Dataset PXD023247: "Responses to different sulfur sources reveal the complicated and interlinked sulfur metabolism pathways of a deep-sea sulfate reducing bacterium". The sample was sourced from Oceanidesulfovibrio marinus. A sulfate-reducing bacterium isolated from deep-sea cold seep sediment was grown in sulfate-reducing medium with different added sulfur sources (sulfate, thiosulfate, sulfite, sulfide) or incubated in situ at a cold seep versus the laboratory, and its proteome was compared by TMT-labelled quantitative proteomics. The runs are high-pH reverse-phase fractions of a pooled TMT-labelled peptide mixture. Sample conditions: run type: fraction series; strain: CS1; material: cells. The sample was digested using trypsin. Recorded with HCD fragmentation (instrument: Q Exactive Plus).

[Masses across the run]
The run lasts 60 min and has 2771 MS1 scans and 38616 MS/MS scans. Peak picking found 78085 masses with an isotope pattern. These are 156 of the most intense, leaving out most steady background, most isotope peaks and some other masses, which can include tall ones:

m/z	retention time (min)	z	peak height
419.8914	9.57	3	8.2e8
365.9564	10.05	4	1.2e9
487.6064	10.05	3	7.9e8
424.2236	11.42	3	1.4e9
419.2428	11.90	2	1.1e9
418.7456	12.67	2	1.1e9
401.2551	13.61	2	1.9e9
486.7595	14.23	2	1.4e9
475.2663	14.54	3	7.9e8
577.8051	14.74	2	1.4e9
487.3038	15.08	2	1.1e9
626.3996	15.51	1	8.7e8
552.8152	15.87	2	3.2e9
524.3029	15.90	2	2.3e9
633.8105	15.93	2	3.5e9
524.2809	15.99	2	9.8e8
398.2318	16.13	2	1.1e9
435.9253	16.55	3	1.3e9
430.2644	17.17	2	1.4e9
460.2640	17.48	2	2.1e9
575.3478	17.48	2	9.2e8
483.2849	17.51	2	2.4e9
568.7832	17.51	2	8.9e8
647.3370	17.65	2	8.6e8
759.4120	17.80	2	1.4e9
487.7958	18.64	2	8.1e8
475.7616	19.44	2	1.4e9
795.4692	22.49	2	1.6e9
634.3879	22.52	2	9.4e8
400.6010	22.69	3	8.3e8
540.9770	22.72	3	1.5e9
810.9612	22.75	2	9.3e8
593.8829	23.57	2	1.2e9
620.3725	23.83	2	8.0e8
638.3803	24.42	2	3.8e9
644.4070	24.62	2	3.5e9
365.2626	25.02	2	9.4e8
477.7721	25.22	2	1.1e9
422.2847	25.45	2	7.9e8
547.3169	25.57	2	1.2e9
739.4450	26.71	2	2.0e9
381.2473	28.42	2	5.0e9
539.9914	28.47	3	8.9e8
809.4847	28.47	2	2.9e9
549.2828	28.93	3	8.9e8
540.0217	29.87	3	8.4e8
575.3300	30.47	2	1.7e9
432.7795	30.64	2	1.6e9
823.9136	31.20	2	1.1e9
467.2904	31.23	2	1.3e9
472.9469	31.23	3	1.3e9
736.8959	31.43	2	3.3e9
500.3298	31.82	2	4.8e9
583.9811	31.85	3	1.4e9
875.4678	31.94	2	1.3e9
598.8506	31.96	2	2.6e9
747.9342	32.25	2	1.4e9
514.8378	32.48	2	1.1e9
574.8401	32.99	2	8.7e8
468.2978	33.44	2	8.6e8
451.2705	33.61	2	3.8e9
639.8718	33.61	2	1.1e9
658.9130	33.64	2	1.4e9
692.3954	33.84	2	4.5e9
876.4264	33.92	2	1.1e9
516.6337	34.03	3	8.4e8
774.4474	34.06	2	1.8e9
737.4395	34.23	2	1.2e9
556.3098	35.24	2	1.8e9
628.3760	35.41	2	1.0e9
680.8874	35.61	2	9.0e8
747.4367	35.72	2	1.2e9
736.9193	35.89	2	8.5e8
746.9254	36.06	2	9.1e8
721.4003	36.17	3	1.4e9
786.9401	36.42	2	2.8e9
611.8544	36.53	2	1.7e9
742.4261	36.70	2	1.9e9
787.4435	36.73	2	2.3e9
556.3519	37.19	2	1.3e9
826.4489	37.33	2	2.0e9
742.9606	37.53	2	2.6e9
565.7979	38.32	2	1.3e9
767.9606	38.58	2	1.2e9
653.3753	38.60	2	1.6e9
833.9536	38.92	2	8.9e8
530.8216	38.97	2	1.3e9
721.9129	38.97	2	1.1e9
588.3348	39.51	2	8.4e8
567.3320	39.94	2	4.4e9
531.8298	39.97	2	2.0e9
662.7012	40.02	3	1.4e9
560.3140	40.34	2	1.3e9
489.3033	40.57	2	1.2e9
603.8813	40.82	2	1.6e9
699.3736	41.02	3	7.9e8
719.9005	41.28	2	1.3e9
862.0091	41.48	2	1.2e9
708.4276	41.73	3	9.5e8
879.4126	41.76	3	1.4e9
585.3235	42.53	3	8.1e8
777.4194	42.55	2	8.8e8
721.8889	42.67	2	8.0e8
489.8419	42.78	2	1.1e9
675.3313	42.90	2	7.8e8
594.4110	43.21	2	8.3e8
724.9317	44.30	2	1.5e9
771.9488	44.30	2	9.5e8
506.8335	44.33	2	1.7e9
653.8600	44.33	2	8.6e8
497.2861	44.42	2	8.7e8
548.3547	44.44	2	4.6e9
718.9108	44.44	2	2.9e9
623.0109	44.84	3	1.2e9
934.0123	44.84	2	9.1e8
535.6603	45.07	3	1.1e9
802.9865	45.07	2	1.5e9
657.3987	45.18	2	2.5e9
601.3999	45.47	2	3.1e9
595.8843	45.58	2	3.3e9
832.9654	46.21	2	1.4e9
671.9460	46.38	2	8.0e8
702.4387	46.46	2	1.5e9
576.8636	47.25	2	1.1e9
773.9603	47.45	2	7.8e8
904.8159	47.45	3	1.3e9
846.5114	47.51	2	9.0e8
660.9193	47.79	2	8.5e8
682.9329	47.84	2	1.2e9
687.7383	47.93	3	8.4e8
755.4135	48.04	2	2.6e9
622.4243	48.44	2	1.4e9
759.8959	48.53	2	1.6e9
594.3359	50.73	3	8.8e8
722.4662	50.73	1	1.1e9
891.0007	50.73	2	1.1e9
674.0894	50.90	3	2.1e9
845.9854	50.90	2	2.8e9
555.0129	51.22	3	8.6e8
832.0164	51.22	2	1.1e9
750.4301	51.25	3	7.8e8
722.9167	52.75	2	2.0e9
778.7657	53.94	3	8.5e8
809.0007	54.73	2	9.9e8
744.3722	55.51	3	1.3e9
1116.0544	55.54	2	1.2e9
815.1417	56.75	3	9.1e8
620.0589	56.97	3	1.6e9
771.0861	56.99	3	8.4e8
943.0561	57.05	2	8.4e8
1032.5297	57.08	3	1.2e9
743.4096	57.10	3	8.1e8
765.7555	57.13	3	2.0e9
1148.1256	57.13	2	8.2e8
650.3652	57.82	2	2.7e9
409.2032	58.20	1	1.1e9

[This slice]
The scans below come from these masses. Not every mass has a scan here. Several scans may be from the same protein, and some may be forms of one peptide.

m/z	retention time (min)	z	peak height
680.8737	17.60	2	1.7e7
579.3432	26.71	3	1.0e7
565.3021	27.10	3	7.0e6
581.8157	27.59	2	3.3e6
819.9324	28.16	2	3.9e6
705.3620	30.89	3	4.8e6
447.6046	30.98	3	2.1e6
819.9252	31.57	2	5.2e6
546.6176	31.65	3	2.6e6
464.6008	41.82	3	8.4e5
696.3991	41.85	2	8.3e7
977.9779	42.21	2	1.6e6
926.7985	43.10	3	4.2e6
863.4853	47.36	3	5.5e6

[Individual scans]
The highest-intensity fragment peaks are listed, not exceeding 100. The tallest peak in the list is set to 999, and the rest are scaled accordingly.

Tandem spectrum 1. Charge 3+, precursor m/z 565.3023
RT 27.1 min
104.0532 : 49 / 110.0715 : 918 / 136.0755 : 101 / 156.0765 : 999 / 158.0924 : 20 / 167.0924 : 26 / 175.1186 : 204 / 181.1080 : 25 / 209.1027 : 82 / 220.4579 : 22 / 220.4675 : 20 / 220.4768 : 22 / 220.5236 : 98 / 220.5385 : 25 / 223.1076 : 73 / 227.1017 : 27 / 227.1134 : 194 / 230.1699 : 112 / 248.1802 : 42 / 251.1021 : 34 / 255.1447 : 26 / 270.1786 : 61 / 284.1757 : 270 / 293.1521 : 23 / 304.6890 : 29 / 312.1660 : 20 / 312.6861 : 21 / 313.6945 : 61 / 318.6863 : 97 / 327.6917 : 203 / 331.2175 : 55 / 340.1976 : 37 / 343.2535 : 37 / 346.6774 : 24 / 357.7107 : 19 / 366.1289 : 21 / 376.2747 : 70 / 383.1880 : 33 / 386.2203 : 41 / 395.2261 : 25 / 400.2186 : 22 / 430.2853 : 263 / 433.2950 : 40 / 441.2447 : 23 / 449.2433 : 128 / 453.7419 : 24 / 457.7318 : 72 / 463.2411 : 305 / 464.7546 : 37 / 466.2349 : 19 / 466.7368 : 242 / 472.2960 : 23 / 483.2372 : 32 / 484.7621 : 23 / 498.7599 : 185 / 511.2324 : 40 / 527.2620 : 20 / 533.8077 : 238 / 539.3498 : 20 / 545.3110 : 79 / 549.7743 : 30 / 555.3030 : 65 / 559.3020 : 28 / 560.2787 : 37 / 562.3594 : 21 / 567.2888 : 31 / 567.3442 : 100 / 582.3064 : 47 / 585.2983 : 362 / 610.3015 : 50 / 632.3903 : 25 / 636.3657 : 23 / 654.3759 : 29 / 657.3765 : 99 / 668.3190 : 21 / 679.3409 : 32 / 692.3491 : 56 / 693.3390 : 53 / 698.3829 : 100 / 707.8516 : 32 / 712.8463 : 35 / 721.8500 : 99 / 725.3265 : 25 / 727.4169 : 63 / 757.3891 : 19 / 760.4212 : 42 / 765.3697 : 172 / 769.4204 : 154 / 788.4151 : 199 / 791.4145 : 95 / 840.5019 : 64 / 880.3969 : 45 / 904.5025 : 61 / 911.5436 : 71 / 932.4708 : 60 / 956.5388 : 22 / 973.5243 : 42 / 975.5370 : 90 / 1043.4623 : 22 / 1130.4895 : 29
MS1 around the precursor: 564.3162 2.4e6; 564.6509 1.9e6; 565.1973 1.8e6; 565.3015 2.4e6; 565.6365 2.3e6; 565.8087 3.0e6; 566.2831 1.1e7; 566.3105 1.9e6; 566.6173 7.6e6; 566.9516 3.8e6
Match: [TMT6plex]-LEQGMHALPSPER
ID confidence: 99%
Source protein: Type I restriction enzyme HsdR N-terminal domain-containing protein (E8L03_15005, A0ABX6NHU2)
Interpreted peaks: 104.0532 [Imm-M]; 110.0715 [Imm-H]; 158.0924 [y1-NH3]; 175.1186 [y1]; 230.1699 [intact tag]; 293.1521 [y5 2+]; 343.2535 [b1]; 395.2261 [int LPSP]; 453.7419 [y8 2+]; 463.2411 [b6 2+]; 472.2960 [b2]; 498.7599 [b7 2+]; 555.3030 [b8 2+]; 559.3020 [precursor-H2O 3+]; 567.2888 [y5-H2O]; 585.2983 [y5]; 657.3765 [b4]; 698.3829 [y6]; 760.4212 [a5]; 769.4204 [y7]; 788.4151 [b5]

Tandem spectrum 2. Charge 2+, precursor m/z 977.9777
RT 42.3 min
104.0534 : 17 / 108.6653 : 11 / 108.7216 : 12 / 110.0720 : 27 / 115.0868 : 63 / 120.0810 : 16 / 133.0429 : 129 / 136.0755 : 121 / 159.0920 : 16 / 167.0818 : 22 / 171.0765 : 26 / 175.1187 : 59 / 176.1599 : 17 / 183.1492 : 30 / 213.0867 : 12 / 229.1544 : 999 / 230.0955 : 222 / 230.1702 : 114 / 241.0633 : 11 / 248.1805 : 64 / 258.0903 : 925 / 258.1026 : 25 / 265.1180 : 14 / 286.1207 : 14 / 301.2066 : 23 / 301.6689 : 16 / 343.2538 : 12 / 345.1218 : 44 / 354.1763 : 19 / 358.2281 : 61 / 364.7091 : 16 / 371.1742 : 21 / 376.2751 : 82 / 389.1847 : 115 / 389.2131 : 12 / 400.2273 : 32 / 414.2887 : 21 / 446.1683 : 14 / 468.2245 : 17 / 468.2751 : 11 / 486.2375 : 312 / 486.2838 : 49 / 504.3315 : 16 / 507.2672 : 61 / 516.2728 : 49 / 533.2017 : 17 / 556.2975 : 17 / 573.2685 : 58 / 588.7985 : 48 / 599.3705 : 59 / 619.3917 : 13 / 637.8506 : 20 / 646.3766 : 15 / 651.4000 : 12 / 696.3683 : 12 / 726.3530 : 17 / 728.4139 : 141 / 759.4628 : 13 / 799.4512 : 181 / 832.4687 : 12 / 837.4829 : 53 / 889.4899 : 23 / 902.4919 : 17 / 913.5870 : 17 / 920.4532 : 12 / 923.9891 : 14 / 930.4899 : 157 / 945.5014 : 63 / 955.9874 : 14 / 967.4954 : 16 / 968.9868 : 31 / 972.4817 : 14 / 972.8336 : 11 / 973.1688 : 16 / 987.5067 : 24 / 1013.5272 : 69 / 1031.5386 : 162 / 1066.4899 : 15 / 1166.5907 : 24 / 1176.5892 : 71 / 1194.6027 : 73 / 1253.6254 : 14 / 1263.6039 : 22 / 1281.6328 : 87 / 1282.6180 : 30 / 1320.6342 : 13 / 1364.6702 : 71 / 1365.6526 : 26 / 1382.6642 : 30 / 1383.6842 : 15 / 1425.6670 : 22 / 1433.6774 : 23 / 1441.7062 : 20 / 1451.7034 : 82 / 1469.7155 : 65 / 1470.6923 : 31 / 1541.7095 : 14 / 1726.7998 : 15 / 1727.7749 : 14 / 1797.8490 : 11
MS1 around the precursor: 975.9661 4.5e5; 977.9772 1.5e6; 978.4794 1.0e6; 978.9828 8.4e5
Match: [TMT6plex]-QQLEAMTYSTSPC[Carbamidomethyl]PI
ID confidence: 99%
Source protein: HAD family phosphatase (DQK91_13320, A0A6P1ZF41)
Interpreted peaks: 104.0534 [Imm-M]; 133.0429 [Imm-C(cam)]; 136.0755 [Imm-Y]; 229.1544 [y2]; 230.0955 [int PC[Carbamidomethyl]-CO]; 230.1702 [intact tag]; 258.0903 [int PC[Carbamidomethyl]]; 265.1180 [int TY]; 345.1218 [int SPC[Carbamidomethyl]]; 358.2281 [b1]; 371.1742 [y3-H2O]; 389.1847 [y3]; 446.1683 [int TSPC[Carbamidomethyl]]; 468.2245 [y4-H2O]; 468.2751 [b2-H2O]; 486.2375 [y4]; 486.2838 [b2]; 573.2685 [y5]; 599.3705 [b3]; 728.4139 [b4]; 799.4512 [b5]; 902.4919 [a6]; 930.4899 [b6]; 1013.5272 [b7-H2O]; 1031.5386 [b7]; 1176.5892 [b8-H2O]; 1194.6027 [b8]; 1281.6328 [b9]; 1364.6702 [b10-H2O]; 1365.6526 [b10-NH3]; 1451.7034 [b11-H2O]; 1469.7155 [b11]; 1726.7998 [b13]

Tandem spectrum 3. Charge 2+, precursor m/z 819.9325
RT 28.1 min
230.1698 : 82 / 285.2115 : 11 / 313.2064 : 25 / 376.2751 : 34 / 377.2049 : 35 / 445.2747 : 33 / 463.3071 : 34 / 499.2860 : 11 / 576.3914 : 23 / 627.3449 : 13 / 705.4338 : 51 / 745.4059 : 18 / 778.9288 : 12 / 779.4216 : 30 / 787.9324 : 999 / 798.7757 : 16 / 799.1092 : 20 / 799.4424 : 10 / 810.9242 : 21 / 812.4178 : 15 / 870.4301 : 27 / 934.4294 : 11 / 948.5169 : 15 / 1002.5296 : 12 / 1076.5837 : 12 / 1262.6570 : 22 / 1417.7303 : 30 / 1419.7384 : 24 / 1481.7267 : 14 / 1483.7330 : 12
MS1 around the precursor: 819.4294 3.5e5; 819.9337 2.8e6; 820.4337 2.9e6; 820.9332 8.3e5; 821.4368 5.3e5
Match: [TMT6plex]-M[Oxidation]WQQDELSK[TMT6plex]
ID confidence: 99%
Source protein: Alkyl hydroperoxide reductase C (E8L03_16885, A0ABX6NP67)
Interpreted peaks: 230.1698 [intact tag]; 376.2751 [y1]; 377.2049 [b1]; 463.3071 [y2]; 499.2860 [b2-CH4SO]; 576.3914 [y3]; 627.3449 [b3-CH4SO]; 705.4338 [y4]; 787.9324 [precursor-CH4SO 2+]; 810.9242 [precursor-H2O 2+]; 870.4301 [b5-CH4SO]; 934.4294 [b5]; 948.5169 [y6]; 1076.5837 [y7]; 1262.6570 [y8]

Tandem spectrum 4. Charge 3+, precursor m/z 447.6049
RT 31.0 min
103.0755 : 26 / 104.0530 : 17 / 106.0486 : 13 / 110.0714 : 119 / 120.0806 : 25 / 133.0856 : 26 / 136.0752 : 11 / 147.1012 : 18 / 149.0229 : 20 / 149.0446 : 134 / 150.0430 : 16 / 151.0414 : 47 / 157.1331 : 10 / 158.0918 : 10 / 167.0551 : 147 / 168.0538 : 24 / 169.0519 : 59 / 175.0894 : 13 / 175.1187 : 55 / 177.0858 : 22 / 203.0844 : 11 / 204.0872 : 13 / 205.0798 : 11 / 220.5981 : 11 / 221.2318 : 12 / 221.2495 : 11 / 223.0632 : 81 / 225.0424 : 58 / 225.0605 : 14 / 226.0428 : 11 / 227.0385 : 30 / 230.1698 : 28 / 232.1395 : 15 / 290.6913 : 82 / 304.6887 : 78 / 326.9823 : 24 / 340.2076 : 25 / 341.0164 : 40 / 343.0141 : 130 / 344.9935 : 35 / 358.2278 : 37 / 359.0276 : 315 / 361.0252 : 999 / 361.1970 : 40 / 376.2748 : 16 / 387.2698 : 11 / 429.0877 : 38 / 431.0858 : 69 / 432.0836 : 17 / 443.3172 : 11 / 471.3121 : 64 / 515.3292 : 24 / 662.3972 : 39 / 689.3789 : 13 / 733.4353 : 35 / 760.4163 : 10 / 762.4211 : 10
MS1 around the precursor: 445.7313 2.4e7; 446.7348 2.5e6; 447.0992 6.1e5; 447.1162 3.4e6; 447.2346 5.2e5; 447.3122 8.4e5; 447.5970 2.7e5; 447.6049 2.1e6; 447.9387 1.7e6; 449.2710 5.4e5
Match: [TMT6plex]-QLHAFQLVR
ID confidence: 99%
Source protein: Alkyl hydroperoxide reductase C (E8L03_16885, A0ABX6NP67)
Interpreted peaks: 110.0714 [Imm-H]; 120.0806 [Imm-F]; 158.0918 [y1-NH3]; 175.1187 [y1]; 230.1698 [intact tag]; 304.6887 [b3 2+]; 340.2076 [b4 2+]; 358.2278 [b1]; 387.2698 [y3]; 443.3172 [a2]; 471.3121 [b2]; 515.3292 [y4]; 662.3972 [y5]; 733.4353 [y6]

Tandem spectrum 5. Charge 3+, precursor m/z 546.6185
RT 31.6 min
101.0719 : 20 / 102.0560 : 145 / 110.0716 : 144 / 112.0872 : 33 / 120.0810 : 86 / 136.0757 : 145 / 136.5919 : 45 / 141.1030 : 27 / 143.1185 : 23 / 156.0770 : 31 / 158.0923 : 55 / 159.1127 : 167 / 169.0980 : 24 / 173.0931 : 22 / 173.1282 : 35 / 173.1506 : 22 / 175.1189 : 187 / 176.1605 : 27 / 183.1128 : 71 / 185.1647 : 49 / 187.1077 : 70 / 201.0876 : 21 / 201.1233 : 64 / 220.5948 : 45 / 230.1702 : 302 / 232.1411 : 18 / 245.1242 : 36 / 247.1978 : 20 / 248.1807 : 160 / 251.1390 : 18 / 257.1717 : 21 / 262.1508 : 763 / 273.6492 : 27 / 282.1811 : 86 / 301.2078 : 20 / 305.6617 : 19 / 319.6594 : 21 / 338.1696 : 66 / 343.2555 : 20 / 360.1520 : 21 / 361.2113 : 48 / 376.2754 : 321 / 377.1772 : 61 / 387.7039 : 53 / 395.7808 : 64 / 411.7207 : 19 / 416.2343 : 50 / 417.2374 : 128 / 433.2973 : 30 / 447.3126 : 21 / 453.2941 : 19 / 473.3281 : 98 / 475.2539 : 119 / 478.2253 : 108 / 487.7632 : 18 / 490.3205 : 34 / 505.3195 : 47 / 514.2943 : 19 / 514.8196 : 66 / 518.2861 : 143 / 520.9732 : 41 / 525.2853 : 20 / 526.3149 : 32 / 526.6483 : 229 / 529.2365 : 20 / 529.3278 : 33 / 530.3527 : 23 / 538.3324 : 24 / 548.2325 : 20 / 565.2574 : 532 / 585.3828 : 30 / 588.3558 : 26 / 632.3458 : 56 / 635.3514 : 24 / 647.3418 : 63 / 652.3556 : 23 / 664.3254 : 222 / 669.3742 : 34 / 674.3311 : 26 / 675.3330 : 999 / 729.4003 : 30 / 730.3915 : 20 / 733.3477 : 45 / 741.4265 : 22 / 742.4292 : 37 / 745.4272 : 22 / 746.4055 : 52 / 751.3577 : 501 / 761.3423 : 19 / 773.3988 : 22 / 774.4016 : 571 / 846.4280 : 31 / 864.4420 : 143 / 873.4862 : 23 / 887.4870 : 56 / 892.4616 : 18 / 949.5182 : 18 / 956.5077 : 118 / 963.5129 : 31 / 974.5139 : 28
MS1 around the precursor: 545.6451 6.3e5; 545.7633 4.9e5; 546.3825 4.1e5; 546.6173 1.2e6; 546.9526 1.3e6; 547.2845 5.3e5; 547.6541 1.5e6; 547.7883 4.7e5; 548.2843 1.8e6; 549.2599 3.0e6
Match: [TMT6plex]-MNAEVLSVSTDSR
ID confidence: 99%
Source protein: Alkyl hydroperoxide reductase C (E8L03_16885, A0ABX6NP67)
Interpreted peaks: 102.0560 [Imm-E]; 112.0872 [Imm-R-NH3]; 158.0923 [y1-NH3]; 159.1127 [int SV-CO]; 169.0980 [int SV-H2O]; 173.0931 [int AE-CO]; 173.1282 [int LS-CO]; 175.1189 [y1]; 183.1128 [int LS-H2O]; 187.1077 [int SV]; 201.0876 [int AE]; 201.1233 [int LS]; 230.1702 [intact tag]; 245.1242 [y2-NH3]; 262.1508 [y2]; 360.1520 [y3-NH3]; 361.2113 [b1]; 377.1772 [y3]; 475.2539 [b2]; 478.2253 [y4]; 548.2325 [y5-NH3]; 565.2574 [y5]; 647.3418 [a4]; 664.3254 [y6]; 675.3330 [b4]; 733.3477 [y7-H2O]; 746.4055 [a5]; 751.3577 [y7]; 774.4016 [b5]; 846.4280 [y8-H2O]; 864.4420 [y8]; 887.4870 [b6]; 956.5077 [b7-H2O]; 963.5129 [y9]; 974.5139 [b7]

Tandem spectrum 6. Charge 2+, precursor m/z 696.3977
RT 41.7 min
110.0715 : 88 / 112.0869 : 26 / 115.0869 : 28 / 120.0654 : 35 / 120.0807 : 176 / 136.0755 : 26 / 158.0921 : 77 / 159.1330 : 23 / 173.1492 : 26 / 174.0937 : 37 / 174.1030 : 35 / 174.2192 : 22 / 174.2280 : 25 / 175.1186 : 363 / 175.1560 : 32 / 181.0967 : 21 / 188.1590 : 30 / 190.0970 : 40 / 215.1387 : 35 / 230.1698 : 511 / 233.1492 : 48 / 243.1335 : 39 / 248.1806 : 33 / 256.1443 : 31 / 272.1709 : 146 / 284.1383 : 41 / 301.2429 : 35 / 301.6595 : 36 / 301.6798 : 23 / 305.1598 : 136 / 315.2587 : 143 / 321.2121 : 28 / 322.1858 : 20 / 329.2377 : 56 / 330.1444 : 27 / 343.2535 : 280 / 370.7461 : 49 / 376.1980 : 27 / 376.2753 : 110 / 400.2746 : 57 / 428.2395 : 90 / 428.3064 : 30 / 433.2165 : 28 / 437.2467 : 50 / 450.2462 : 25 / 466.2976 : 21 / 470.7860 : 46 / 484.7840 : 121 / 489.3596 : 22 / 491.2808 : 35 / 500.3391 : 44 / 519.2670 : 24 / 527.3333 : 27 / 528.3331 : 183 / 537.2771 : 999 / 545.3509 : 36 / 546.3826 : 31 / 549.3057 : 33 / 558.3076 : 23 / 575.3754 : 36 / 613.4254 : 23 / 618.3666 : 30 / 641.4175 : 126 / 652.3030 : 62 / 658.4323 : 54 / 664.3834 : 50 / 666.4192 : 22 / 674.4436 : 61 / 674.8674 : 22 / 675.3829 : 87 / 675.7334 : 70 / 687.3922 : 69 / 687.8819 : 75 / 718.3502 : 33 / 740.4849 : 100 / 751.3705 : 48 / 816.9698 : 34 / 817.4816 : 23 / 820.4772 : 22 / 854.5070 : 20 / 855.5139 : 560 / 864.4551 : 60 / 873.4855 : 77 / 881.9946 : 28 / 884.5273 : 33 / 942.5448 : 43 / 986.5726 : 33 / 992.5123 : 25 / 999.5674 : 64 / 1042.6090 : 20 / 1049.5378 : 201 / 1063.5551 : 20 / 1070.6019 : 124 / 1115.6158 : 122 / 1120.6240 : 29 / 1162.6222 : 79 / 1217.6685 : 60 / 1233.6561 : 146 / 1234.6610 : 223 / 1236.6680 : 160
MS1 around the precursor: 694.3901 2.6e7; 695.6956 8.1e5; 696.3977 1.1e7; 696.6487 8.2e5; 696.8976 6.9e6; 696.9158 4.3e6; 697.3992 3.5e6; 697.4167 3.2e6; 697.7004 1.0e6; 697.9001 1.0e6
Match: [TMT6plex]-LGQLVDSGAFR
ID confidence: 99%
Source protein: Sigma-54-dependent Fis family transcriptional regulator (DQK91_20225, A0A6P1ZF02)
Interpreted peaks: 112.0869 [Imm-R-NH3]; 120.0807 [Imm-F]; 158.0921 [y1-NH3]; 175.1186 [y1]; 230.1698 [intact tag]; 305.1598 [y2-NH3]; 315.2587 [a1]; 322.1858 [y2]; 343.2535 [b1]; 376.1980 [y3-NH3]; 400.2746 [b2]; 433.2165 [y4-NH3]; 450.2462 [y4]; 500.3391 [a3]; 519.2670 [y5-H2O]; 528.3331 [b3]; 537.2771 [y5]; 613.4254 [a4]; 641.4175 [b4]; 652.3030 [y6]; 687.3922 [precursor-H2O 2+]; 687.8819 [precursor-NH3 2+]; 740.4849 [b5]; 751.3705 [y7]; 855.5139 [b6]; 864.4551 [y8]; 942.5448 [b7]; 992.5123 [y9]; 999.5674 [b8]; 1042.6090 [a9]; 1049.5378 [y10]; 1070.6019 [b9]; 1217.6685 [b10]

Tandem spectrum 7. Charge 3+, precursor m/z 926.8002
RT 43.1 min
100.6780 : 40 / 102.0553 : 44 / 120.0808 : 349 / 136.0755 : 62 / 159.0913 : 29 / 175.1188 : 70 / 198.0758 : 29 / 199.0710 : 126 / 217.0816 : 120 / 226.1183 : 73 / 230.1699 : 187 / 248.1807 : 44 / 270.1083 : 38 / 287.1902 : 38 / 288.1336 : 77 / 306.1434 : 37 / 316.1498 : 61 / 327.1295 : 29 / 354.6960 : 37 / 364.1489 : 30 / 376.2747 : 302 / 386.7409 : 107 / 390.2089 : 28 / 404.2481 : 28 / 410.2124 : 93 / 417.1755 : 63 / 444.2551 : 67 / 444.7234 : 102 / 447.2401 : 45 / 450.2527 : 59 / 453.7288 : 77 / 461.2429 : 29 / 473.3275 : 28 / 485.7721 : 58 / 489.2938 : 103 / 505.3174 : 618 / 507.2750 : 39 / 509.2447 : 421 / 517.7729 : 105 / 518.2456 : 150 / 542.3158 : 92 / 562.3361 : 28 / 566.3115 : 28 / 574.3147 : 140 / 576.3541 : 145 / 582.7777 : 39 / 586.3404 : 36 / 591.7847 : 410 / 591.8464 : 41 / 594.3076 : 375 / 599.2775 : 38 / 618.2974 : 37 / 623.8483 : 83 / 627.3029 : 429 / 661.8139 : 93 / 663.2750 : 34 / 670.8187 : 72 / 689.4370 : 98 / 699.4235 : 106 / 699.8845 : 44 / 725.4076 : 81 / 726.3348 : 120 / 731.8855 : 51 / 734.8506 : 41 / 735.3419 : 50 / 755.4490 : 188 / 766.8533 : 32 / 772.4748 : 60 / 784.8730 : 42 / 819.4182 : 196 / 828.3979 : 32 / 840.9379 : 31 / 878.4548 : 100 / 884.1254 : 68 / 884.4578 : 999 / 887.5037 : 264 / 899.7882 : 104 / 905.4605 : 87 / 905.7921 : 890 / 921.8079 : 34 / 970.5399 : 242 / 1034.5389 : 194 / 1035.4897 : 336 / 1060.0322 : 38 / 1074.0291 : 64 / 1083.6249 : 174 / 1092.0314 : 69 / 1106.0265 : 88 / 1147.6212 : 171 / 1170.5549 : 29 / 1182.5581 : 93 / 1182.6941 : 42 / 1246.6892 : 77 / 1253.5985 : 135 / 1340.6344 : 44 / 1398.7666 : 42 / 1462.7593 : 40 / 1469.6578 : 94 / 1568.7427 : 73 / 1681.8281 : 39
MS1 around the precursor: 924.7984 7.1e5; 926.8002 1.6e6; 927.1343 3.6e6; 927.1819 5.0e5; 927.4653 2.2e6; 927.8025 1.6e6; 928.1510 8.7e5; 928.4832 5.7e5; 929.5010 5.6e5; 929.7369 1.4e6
Match: no reliable match

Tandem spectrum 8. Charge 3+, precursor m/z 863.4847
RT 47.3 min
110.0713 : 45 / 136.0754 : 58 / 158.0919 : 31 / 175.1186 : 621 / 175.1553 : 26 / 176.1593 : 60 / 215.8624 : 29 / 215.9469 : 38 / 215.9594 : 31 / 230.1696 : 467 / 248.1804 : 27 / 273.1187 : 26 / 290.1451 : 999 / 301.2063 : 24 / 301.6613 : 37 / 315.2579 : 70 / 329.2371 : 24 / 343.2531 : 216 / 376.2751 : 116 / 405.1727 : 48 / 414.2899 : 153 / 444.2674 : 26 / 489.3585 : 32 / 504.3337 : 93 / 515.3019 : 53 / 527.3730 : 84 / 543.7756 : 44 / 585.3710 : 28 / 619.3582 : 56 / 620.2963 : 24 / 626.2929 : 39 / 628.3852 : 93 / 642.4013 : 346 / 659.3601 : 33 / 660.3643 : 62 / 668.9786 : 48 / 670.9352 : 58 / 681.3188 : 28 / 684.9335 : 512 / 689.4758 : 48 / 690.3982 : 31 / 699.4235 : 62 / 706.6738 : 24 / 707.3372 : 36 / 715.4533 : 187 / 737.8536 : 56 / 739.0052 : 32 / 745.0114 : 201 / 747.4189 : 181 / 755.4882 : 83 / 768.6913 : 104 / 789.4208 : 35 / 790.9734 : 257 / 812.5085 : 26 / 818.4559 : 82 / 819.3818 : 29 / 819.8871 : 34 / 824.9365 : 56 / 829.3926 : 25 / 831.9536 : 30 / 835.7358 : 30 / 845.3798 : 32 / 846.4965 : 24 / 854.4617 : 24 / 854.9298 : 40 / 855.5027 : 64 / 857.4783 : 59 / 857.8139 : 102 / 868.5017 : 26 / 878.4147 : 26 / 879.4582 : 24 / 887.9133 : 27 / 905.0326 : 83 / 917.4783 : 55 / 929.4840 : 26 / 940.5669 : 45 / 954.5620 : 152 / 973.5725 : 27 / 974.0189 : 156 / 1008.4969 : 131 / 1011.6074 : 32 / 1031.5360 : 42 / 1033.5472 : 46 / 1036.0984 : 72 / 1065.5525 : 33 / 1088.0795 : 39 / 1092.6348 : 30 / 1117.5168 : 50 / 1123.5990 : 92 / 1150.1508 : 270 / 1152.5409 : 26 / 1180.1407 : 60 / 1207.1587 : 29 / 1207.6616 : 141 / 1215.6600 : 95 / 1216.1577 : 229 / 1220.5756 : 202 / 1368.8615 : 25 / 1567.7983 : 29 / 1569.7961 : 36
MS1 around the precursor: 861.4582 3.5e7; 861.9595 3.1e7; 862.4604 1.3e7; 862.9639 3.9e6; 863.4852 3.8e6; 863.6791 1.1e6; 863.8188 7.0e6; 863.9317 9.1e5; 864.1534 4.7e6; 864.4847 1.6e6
Match: [TMT6plex]-LALDIGQAK[TMT6plex]PDEVVYIDDR
ID confidence: 99%
Source protein: HAD family phosphatase (DQK91_13320, A0A6P1ZF41)
Interpreted peaks: 136.0754 [Imm-Y]; 158.0919 [y1-NH3]; 175.1186 [y1]; 230.1696 [intact tag]; 273.1187 [y2-NH3]; 290.1451 [y2]; 315.2579 [a1]; 343.2531 [b1]; 405.1727 [y3]; 414.2899 [b2]; 527.3730 [b3]; 642.4013 [b4]; 681.3188 [y5]; 684.9335 [b9 2+]; 755.4882 [b5]; 789.4208 [y11 2+]; 790.9734 [b11 2+]; 812.5085 [b6]; 824.9365 [y12 2+]; 846.4965 [b12-H2O 2+]; 855.5027 [b12 2+]; 857.4783 [precursor-H2O 3+]; 857.8139 [precursor-NH3 3+]; 879.4582 [y7]; 905.0326 [b13 2+]; 917.4783 [y14 2+]; 940.5669 [b7]; 954.5620 [b14 2+]; 974.0189 [y15 2+]; 1008.4969 [y8]; 1011.6074 [b8]; 1031.5360 [y16 2+]; 1036.0984 [b15 2+]; 1088.0795 [y17 2+]; 1092.6348 [b16 2+]; 1123.5990 [y18 2+]; 1150.1508 [b17 2+]; 1207.6616 [b18 2+]; 1220.5756 [y10]; 1368.8615 [b9]
Apparently also in the isolation window: [TMT6plex]-MEPLRDDMWAYHTELDALSQAGADQK[TMT6plex], 4+, precursor 863.18. Ions: 376.2751 [y1]; 504.3337 [y2]; 619.3582 [y3]; 690.3982 [y4]; 747.4189 [y5]; 818.4559 [y6]; 1033.5472 [y8]

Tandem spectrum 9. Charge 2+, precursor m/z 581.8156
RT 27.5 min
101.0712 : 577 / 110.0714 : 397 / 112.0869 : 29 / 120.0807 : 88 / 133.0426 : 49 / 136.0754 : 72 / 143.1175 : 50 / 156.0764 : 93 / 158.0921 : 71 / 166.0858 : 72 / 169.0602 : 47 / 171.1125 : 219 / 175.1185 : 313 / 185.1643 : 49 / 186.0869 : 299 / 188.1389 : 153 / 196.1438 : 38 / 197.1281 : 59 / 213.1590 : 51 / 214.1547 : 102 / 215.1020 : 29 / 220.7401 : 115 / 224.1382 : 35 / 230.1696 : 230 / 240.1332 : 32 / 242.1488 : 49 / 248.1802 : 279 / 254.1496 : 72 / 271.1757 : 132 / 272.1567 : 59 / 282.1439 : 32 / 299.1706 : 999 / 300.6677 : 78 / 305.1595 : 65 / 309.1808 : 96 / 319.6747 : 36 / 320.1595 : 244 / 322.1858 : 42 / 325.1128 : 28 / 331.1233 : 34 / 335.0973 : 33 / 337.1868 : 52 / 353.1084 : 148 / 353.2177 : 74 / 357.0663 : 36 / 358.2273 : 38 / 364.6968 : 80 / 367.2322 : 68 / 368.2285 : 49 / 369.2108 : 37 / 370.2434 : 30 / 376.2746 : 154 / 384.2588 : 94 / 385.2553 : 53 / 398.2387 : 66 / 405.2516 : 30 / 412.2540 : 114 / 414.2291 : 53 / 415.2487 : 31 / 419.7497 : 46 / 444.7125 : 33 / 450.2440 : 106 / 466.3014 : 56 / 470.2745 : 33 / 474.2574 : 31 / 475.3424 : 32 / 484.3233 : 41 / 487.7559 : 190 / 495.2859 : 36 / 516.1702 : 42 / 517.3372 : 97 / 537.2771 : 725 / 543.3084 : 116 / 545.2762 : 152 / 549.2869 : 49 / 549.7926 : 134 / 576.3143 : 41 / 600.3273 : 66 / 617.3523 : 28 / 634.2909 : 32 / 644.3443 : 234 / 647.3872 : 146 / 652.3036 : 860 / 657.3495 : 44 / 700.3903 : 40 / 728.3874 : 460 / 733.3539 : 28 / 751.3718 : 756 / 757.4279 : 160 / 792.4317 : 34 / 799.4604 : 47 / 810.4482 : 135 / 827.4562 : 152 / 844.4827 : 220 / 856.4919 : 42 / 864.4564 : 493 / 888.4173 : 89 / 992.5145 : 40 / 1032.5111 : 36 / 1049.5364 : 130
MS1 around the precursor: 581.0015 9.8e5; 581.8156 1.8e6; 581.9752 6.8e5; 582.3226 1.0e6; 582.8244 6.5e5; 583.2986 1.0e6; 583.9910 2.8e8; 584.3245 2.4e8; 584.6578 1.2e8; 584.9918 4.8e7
Relative to scan 6, the neutral mass is about 229.16 Da lighter. Recurring here: that scan's y2, y4, y5, y6, y7, y8, y9 and y10. Moved by the same mass: that scan's b2 to 171.1125, b3 to 299.1706, b4 to 412.2540.
Match: LGQLVDSGAFR
ID confidence: 99%
Source protein: Sigma-54-dependent Fis family transcriptional regulator (DQK91_20225, A0A6P1ZF02)
Interpreted peaks: 101.0712 [Imm-Q]; 112.0869 [Imm-R-NH3]; 120.0807 [Imm-F]; 143.1175 [a2]; 158.0921 [y1-NH3]; 171.1125 [b2]; 175.1185 [y1]; 185.1643 [int LV-CO]; 186.0869 [int GQ]; 213.1590 [int LV]; 214.1547 [int QL-CO]; 215.1020 [int VD]; 242.1488 [int QL]; 271.1757 [a3]; 282.1439 [b3-NH3]; 299.1706 [b3]; 305.1595 [y2-NH3]; 322.1858 [y2]; 331.1233 [int DSGA]; 384.2588 [a4]; 398.2387 [int GQLV]; 412.2540 [b4]; 450.2440 [y4]; 487.7559 [y9-H2O 2+]; 537.2771 [y5]; 634.2909 [y6-H2O]; 652.3036 [y6]; 733.3539 [y7-H2O]; 751.3718 [y7]; 864.4564 [y8]; 992.5145 [y9]; 1032.5111 [y10-NH3]; 1049.5364 [y10]

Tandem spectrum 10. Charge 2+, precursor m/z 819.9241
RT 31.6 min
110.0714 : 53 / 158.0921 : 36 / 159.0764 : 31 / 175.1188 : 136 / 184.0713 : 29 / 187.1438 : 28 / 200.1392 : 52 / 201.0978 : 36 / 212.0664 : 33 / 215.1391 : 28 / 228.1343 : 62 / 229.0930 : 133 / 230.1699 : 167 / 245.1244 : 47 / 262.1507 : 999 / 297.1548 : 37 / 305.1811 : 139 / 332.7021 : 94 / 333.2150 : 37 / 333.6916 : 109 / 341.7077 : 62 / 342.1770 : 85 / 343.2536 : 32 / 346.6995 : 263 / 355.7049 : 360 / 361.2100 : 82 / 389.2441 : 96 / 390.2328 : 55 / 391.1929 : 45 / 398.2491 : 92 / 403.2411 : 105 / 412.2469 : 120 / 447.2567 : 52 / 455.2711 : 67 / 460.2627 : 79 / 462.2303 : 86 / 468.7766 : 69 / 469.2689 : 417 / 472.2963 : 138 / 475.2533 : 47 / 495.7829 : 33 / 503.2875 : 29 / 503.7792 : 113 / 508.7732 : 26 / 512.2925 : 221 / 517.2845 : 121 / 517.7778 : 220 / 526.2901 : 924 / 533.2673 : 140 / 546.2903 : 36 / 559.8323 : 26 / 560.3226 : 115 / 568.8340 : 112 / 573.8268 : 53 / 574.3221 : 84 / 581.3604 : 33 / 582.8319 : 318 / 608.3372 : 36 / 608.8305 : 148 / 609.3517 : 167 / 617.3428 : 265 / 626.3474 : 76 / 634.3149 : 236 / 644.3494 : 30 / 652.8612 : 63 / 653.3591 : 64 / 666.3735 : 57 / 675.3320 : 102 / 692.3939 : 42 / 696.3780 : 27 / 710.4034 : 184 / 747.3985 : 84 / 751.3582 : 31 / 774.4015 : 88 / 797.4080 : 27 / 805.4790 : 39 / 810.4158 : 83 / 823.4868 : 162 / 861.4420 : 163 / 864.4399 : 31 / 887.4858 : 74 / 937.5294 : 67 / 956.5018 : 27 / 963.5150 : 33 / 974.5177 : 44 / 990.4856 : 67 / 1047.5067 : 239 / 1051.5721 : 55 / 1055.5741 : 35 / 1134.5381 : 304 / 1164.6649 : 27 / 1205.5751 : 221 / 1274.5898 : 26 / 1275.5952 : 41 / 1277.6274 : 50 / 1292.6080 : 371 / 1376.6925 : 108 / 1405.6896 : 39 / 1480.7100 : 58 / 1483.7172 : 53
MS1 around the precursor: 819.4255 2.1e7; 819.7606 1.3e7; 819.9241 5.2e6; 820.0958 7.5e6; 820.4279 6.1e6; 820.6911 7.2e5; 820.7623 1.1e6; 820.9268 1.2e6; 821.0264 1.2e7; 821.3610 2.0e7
Match: [TMT6plex]-MNAEVLSVSTDSR picked at isotope +1
ID confidence: 99%
Source protein: Alkyl hydroperoxide reductase C (E8L03_16885, A0ABX6NP67)
Interpreted peaks: 158.0921 [y1-NH3]; 175.1188 [y1]; 230.1699 [intact tag]; 245.1244 [y2-NH3]; 262.1507 [y2]; 333.2150 [a1]; 361.2100 [b1]; 447.2567 [a2]; 475.2533 [b2]; 546.2903 [b3]; 675.3320 [b4]; 751.3582 [y7]; 774.4015 [b5]; 810.4158 [precursor-H2O 2+]; 864.4399 [y8]; 887.4858 [b6]; 956.5018 [b7-H2O]; 963.5150 [y9]; 974.5177 [b7]; 1055.5741 [b8-H2O]; 1277.6274 [y12]; 1376.6925 [b11]

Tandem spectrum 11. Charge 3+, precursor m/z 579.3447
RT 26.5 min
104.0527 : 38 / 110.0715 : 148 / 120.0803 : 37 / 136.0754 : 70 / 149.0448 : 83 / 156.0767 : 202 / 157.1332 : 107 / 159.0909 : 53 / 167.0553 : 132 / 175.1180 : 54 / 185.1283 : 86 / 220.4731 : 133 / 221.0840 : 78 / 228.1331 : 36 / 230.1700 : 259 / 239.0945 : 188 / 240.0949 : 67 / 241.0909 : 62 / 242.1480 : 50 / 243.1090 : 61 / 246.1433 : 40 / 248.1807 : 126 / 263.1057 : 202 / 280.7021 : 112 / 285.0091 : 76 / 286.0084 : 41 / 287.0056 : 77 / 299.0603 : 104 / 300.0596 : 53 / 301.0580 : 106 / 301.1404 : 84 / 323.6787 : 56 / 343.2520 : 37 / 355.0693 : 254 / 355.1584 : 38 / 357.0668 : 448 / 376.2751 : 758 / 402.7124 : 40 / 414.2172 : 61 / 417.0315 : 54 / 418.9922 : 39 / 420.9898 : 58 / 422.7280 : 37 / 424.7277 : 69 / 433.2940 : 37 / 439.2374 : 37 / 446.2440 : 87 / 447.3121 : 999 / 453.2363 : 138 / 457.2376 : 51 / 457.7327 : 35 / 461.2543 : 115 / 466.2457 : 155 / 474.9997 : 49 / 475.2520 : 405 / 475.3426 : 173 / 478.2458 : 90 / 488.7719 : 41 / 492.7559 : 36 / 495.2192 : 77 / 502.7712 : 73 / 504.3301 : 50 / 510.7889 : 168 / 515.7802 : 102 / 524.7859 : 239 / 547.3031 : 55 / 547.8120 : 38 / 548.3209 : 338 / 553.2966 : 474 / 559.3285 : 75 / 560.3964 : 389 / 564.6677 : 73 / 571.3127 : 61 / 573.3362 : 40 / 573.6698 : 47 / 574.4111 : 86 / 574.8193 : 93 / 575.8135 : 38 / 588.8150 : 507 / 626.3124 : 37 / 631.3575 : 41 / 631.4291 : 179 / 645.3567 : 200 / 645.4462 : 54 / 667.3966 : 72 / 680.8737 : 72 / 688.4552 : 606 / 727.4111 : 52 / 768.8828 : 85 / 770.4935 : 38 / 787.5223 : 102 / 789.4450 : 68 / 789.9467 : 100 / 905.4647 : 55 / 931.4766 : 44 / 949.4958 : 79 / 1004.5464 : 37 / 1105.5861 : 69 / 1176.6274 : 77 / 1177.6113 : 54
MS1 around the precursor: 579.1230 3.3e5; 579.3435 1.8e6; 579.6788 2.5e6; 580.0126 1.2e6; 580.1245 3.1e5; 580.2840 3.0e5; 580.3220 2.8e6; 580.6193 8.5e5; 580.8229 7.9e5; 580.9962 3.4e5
Match: [TMT6plex]-RMETTTVGALAK[TMT6plex]
ID confidence: 99%
Source protein: HEAT repeat domain-containing protein (DQK91_19605, A0A6P1ZER3)
Interpreted peaks: 104.0527 [Imm-M]; 157.1332 [int AL-CO]; 185.1283 [int AL]; 228.1331 [int VGA]; 230.1700 [intact tag]; 242.1480 [int GAL]; 280.7021 [y3 2+]; 323.6787 [b3 2+]; 376.2751 [y1]; 424.7277 [b5 2+]; 447.3121 [y2]; 466.2457 [b6-H2O 2+]; 475.2520 [b6 2+]; 515.7802 [b7-H2O 2+]; 524.7859 [b7 2+]; 553.2966 [b8 2+]; 560.3964 [y3]; 573.3362 [precursor-H2O 3+]; 573.6698 [precursor-NH3 3+]; 588.8150 [b9 2+]; 631.4291 [y4]; 645.3567 [b10 2+]; 680.8737 [b11 2+]; 688.4552 [y5]; 770.4935 [y6-NH3]; 787.5223 [y6]; 931.4766 [b6-H2O]; 949.4958 [b6]; 1105.5861 [b8]; 1176.6274 [b9]

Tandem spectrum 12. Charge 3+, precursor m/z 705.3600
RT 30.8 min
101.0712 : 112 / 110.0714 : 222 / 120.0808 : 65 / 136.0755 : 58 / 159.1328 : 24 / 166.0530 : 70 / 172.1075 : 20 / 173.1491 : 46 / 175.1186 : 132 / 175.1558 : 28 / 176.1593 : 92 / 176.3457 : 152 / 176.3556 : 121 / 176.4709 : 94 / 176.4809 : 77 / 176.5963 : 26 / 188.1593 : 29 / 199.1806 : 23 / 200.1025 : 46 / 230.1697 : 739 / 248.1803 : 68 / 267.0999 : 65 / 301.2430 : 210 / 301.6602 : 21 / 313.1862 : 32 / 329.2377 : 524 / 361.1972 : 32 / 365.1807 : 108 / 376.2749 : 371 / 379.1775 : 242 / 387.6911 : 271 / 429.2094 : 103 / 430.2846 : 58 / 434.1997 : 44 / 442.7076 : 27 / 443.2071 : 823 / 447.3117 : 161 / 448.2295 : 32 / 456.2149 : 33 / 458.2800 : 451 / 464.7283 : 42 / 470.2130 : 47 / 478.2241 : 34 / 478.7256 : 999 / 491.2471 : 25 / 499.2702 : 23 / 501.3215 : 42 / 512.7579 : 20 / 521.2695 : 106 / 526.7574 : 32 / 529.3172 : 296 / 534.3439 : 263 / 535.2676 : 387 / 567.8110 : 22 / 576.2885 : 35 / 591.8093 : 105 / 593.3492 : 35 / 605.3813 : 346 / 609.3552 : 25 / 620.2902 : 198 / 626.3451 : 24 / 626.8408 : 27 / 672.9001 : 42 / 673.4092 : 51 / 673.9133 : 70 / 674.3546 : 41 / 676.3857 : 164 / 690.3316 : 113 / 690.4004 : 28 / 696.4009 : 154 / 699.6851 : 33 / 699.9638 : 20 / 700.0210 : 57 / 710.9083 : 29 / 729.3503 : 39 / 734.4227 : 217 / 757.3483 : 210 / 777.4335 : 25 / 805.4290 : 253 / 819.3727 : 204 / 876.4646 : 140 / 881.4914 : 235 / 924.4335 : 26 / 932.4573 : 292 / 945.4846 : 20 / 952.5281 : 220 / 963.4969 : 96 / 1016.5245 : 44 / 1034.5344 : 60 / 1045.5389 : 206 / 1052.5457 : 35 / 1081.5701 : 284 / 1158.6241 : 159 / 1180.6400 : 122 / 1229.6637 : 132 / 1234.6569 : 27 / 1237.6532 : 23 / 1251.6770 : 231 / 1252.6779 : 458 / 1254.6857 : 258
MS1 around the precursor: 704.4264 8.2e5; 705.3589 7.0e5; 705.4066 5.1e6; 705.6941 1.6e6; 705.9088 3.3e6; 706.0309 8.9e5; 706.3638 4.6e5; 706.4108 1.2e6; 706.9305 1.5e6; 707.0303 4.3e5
Match: [TMT6plex]-C[Carbamidomethyl]TEHQALLLENQSWR
ID confidence: 99%
Source protein: Sigma-54-dependent Fis family transcriptional regulator (DQK91_20225, A0A6P1ZF02)
Interpreted peaks: 101.0712 [Imm-Q]; 110.0714 [Imm-H]; 175.1186 [y1]; 230.1697 [intact tag]; 313.1862 [int QAL]; 361.1972 [y2]; 379.1775 [b4 2+]; 434.1997 [b5-H2O 2+]; 443.2071 [b5 2+]; 448.2295 [y3]; 470.2130 [b6-NH3 2+]; 478.7256 [b6 2+]; 491.2471 [b2]; 526.7574 [b7-NH3 2+]; 535.2676 [b7 2+]; 576.2885 [y4]; 591.8093 [b8 2+]; 620.2902 [b3]; 690.3316 [y5]; 699.6851 [precursor-NH3 3+]; 700.0210 [precursor-NH3 3+ 13C]; 729.3503 [a4]; 757.3483 [b4]; 819.3727 [y6]; 932.4573 [y7]; 1045.5389 [y8]; 1158.6241 [y9]; 1229.6637 [y10]
Apparently also in the isolation window: [TMT6plex]-VEAFEASAK[TMT6plex], 2+, precursor 705.41. Ions: 376.2749 [y1]; 447.3117 [y2]; 458.2800 [b2]; 529.3172 [b3]; 534.3439 [y3]; 605.3813 [y4]; 676.3857 [b4]; 734.4227 [y5]; 805.4290 [b5]; 876.4646 [b6]; 881.4914 [y6]; 952.5281 [y7]; 963.4969 [b7]; 1034.5344 [b8]; 1081.5701 [y8]

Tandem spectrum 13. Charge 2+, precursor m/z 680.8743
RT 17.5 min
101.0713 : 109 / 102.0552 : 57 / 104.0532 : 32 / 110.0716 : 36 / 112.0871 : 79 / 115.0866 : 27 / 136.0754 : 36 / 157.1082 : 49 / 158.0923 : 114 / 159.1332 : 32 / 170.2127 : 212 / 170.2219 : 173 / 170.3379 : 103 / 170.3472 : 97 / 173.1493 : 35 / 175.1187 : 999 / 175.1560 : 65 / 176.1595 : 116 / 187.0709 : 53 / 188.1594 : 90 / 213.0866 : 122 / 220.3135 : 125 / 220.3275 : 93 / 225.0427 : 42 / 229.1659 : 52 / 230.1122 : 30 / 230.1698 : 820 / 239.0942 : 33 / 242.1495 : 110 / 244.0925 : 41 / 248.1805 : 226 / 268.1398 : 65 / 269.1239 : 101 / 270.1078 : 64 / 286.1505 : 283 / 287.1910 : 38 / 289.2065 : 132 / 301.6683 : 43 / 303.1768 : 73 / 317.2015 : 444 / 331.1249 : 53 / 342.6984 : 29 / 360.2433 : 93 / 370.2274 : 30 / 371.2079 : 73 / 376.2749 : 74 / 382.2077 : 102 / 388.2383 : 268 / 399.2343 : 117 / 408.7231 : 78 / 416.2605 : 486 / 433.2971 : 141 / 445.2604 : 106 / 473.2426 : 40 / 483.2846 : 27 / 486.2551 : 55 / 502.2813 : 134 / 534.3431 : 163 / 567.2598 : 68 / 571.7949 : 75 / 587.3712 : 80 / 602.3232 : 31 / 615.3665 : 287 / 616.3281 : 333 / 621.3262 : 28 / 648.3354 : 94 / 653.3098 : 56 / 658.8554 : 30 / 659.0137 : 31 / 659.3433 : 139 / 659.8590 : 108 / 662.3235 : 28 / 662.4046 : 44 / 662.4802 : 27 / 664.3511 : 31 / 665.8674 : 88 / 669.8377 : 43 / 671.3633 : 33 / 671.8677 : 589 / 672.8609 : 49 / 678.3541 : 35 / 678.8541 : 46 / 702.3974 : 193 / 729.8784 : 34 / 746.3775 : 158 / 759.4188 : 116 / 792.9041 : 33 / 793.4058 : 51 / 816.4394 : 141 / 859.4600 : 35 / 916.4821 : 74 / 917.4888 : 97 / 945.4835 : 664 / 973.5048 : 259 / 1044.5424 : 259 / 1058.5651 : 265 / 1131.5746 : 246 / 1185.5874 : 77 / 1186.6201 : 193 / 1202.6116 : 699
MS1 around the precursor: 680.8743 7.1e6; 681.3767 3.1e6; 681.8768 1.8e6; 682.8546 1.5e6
Match: [TMT6plex]-SAGGLSGGELQR
ID confidence: 99%
Source protein: ABC transporter ATP-binding protein (E8L03_07740, A0ABX6NKS0)
Interpreted peaks: 101.0713 [Imm-Q]; 102.0552 [Imm-E]; 112.0871 [Imm-R-NH3]; 157.1082 [y1-H2O]; 158.0923 [y1-NH3]; 175.1187 [y1]; 187.0709 [int GE]; 230.1698 [intact tag]; 242.1495 [int LQ]; 244.0925 [int GGE]; 286.1505 [y2-NH3]; 289.2065 [a1]; 303.1768 [y2]; 317.2015 [b1]; 331.1249 [int SGGE]; 360.2433 [a2]; 370.2274 [b2-H2O]; 388.2383 [b2]; 399.2343 [y3-NH3]; 416.2605 [y3]; 445.2604 [b3]; 502.2813 [b4]; 587.3712 [a5]; 602.3232 [y5]; 615.3665 [b5]; 659.3433 [y6]; 671.8677 [precursor-H2O 2+]; 702.3974 [b6]; 746.3775 [y7]; 759.4188 [b7]; 816.4394 [b8]; 859.4600 [y8]; 916.4821 [y9]; 917.4888 [a9]; 945.4835 [b9]; 973.5048 [y10]; 1044.5424 [y11]; 1058.5651 [b10]; 1186.6201 [b11]

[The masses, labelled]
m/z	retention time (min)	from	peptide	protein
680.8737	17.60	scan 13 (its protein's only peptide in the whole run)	[TMT6plex]-SAGGLSGGELQR	ABC transporter ATP-binding protein (A0ABX6NKS0) (rests on one peptide)
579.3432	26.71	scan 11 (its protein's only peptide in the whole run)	[TMT6plex]-RMETTTVGALAK[TMT6plex]	HEAT repeat domain-containing protein (A0A6P1ZER3) (rests on one peptide)
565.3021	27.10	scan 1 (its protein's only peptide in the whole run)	[TMT6plex]-LEQGMHALPSPER	Type I restriction enzyme HsdR N-terminal domain-containing protein (A0ABX6NHU2) (rests on one peptide)
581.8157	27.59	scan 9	LGQLVDSGAFR	Sigma-54-dependent Fis family transcriptional regulator (A0A6P1ZF02)
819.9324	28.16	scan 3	[TMT6plex]-M[Oxidation]WQQDELSK[TMT6plex]	Alkyl hydroperoxide reductase C (A0ABX6NP67)
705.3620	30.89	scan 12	[TMT6plex]-C[Carbamidomethyl]TEHQALLLENQSWR	Sigma-54-dependent Fis family transcriptional regulator (A0A6P1ZF02)
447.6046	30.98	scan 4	[TMT6plex]-QLHAFQLVR	Alkyl hydroperoxide reductase C (A0ABX6NP67)
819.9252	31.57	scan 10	[TMT6plex]-MNAEVLSVSTDSR picked at isotope +1	Alkyl hydroperoxide reductase C (A0ABX6NP67)
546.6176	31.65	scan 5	[TMT6plex]-MNAEVLSVSTDSR	Alkyl hydroperoxide reductase C (A0ABX6NP67)
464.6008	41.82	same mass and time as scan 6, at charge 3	[TMT6plex]-LGQLVDSGAFR	Sigma-54-dependent Fis family transcriptional regulator (A0A6P1ZF02)
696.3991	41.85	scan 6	[TMT6plex]-LGQLVDSGAFR	Sigma-54-dependent Fis family transcriptional regulator (A0A6P1ZF02)
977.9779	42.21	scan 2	[TMT6plex]-QQLEAMTYSTSPC[Carbamidomethyl]PI	HAD family phosphatase (A0A6P1ZF41)
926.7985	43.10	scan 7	unlabelled	-
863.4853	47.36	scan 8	[TMT6plex]-LALDIGQAK[TMT6plex]PDEVVYIDDR	HAD family phosphatase (A0A6P1ZF41)

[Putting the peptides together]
- Scans 2 and 8: 2 peptides of HAD family phosphatase (DQK91_13320, A0A6P1ZF41). These scans cover residues 161-179 and 204-218 of its 218 residues.
- Scans 3, 4, 5 and 10: 3 peptides of Alkyl hydroperoxide reductase C (E8L03_16885, A0ABX6NP67). These scans cover residues 83-95, 100-108 and 173-181 of its 222 residues.
- Scans 6, 9 and 12: 2 peptides of Sigma-54-dependent Fis family transcriptional regulator (DQK91_20225, A0A6P1ZF02). These scans cover residues 117-131 and 311-321 of its 490 residues.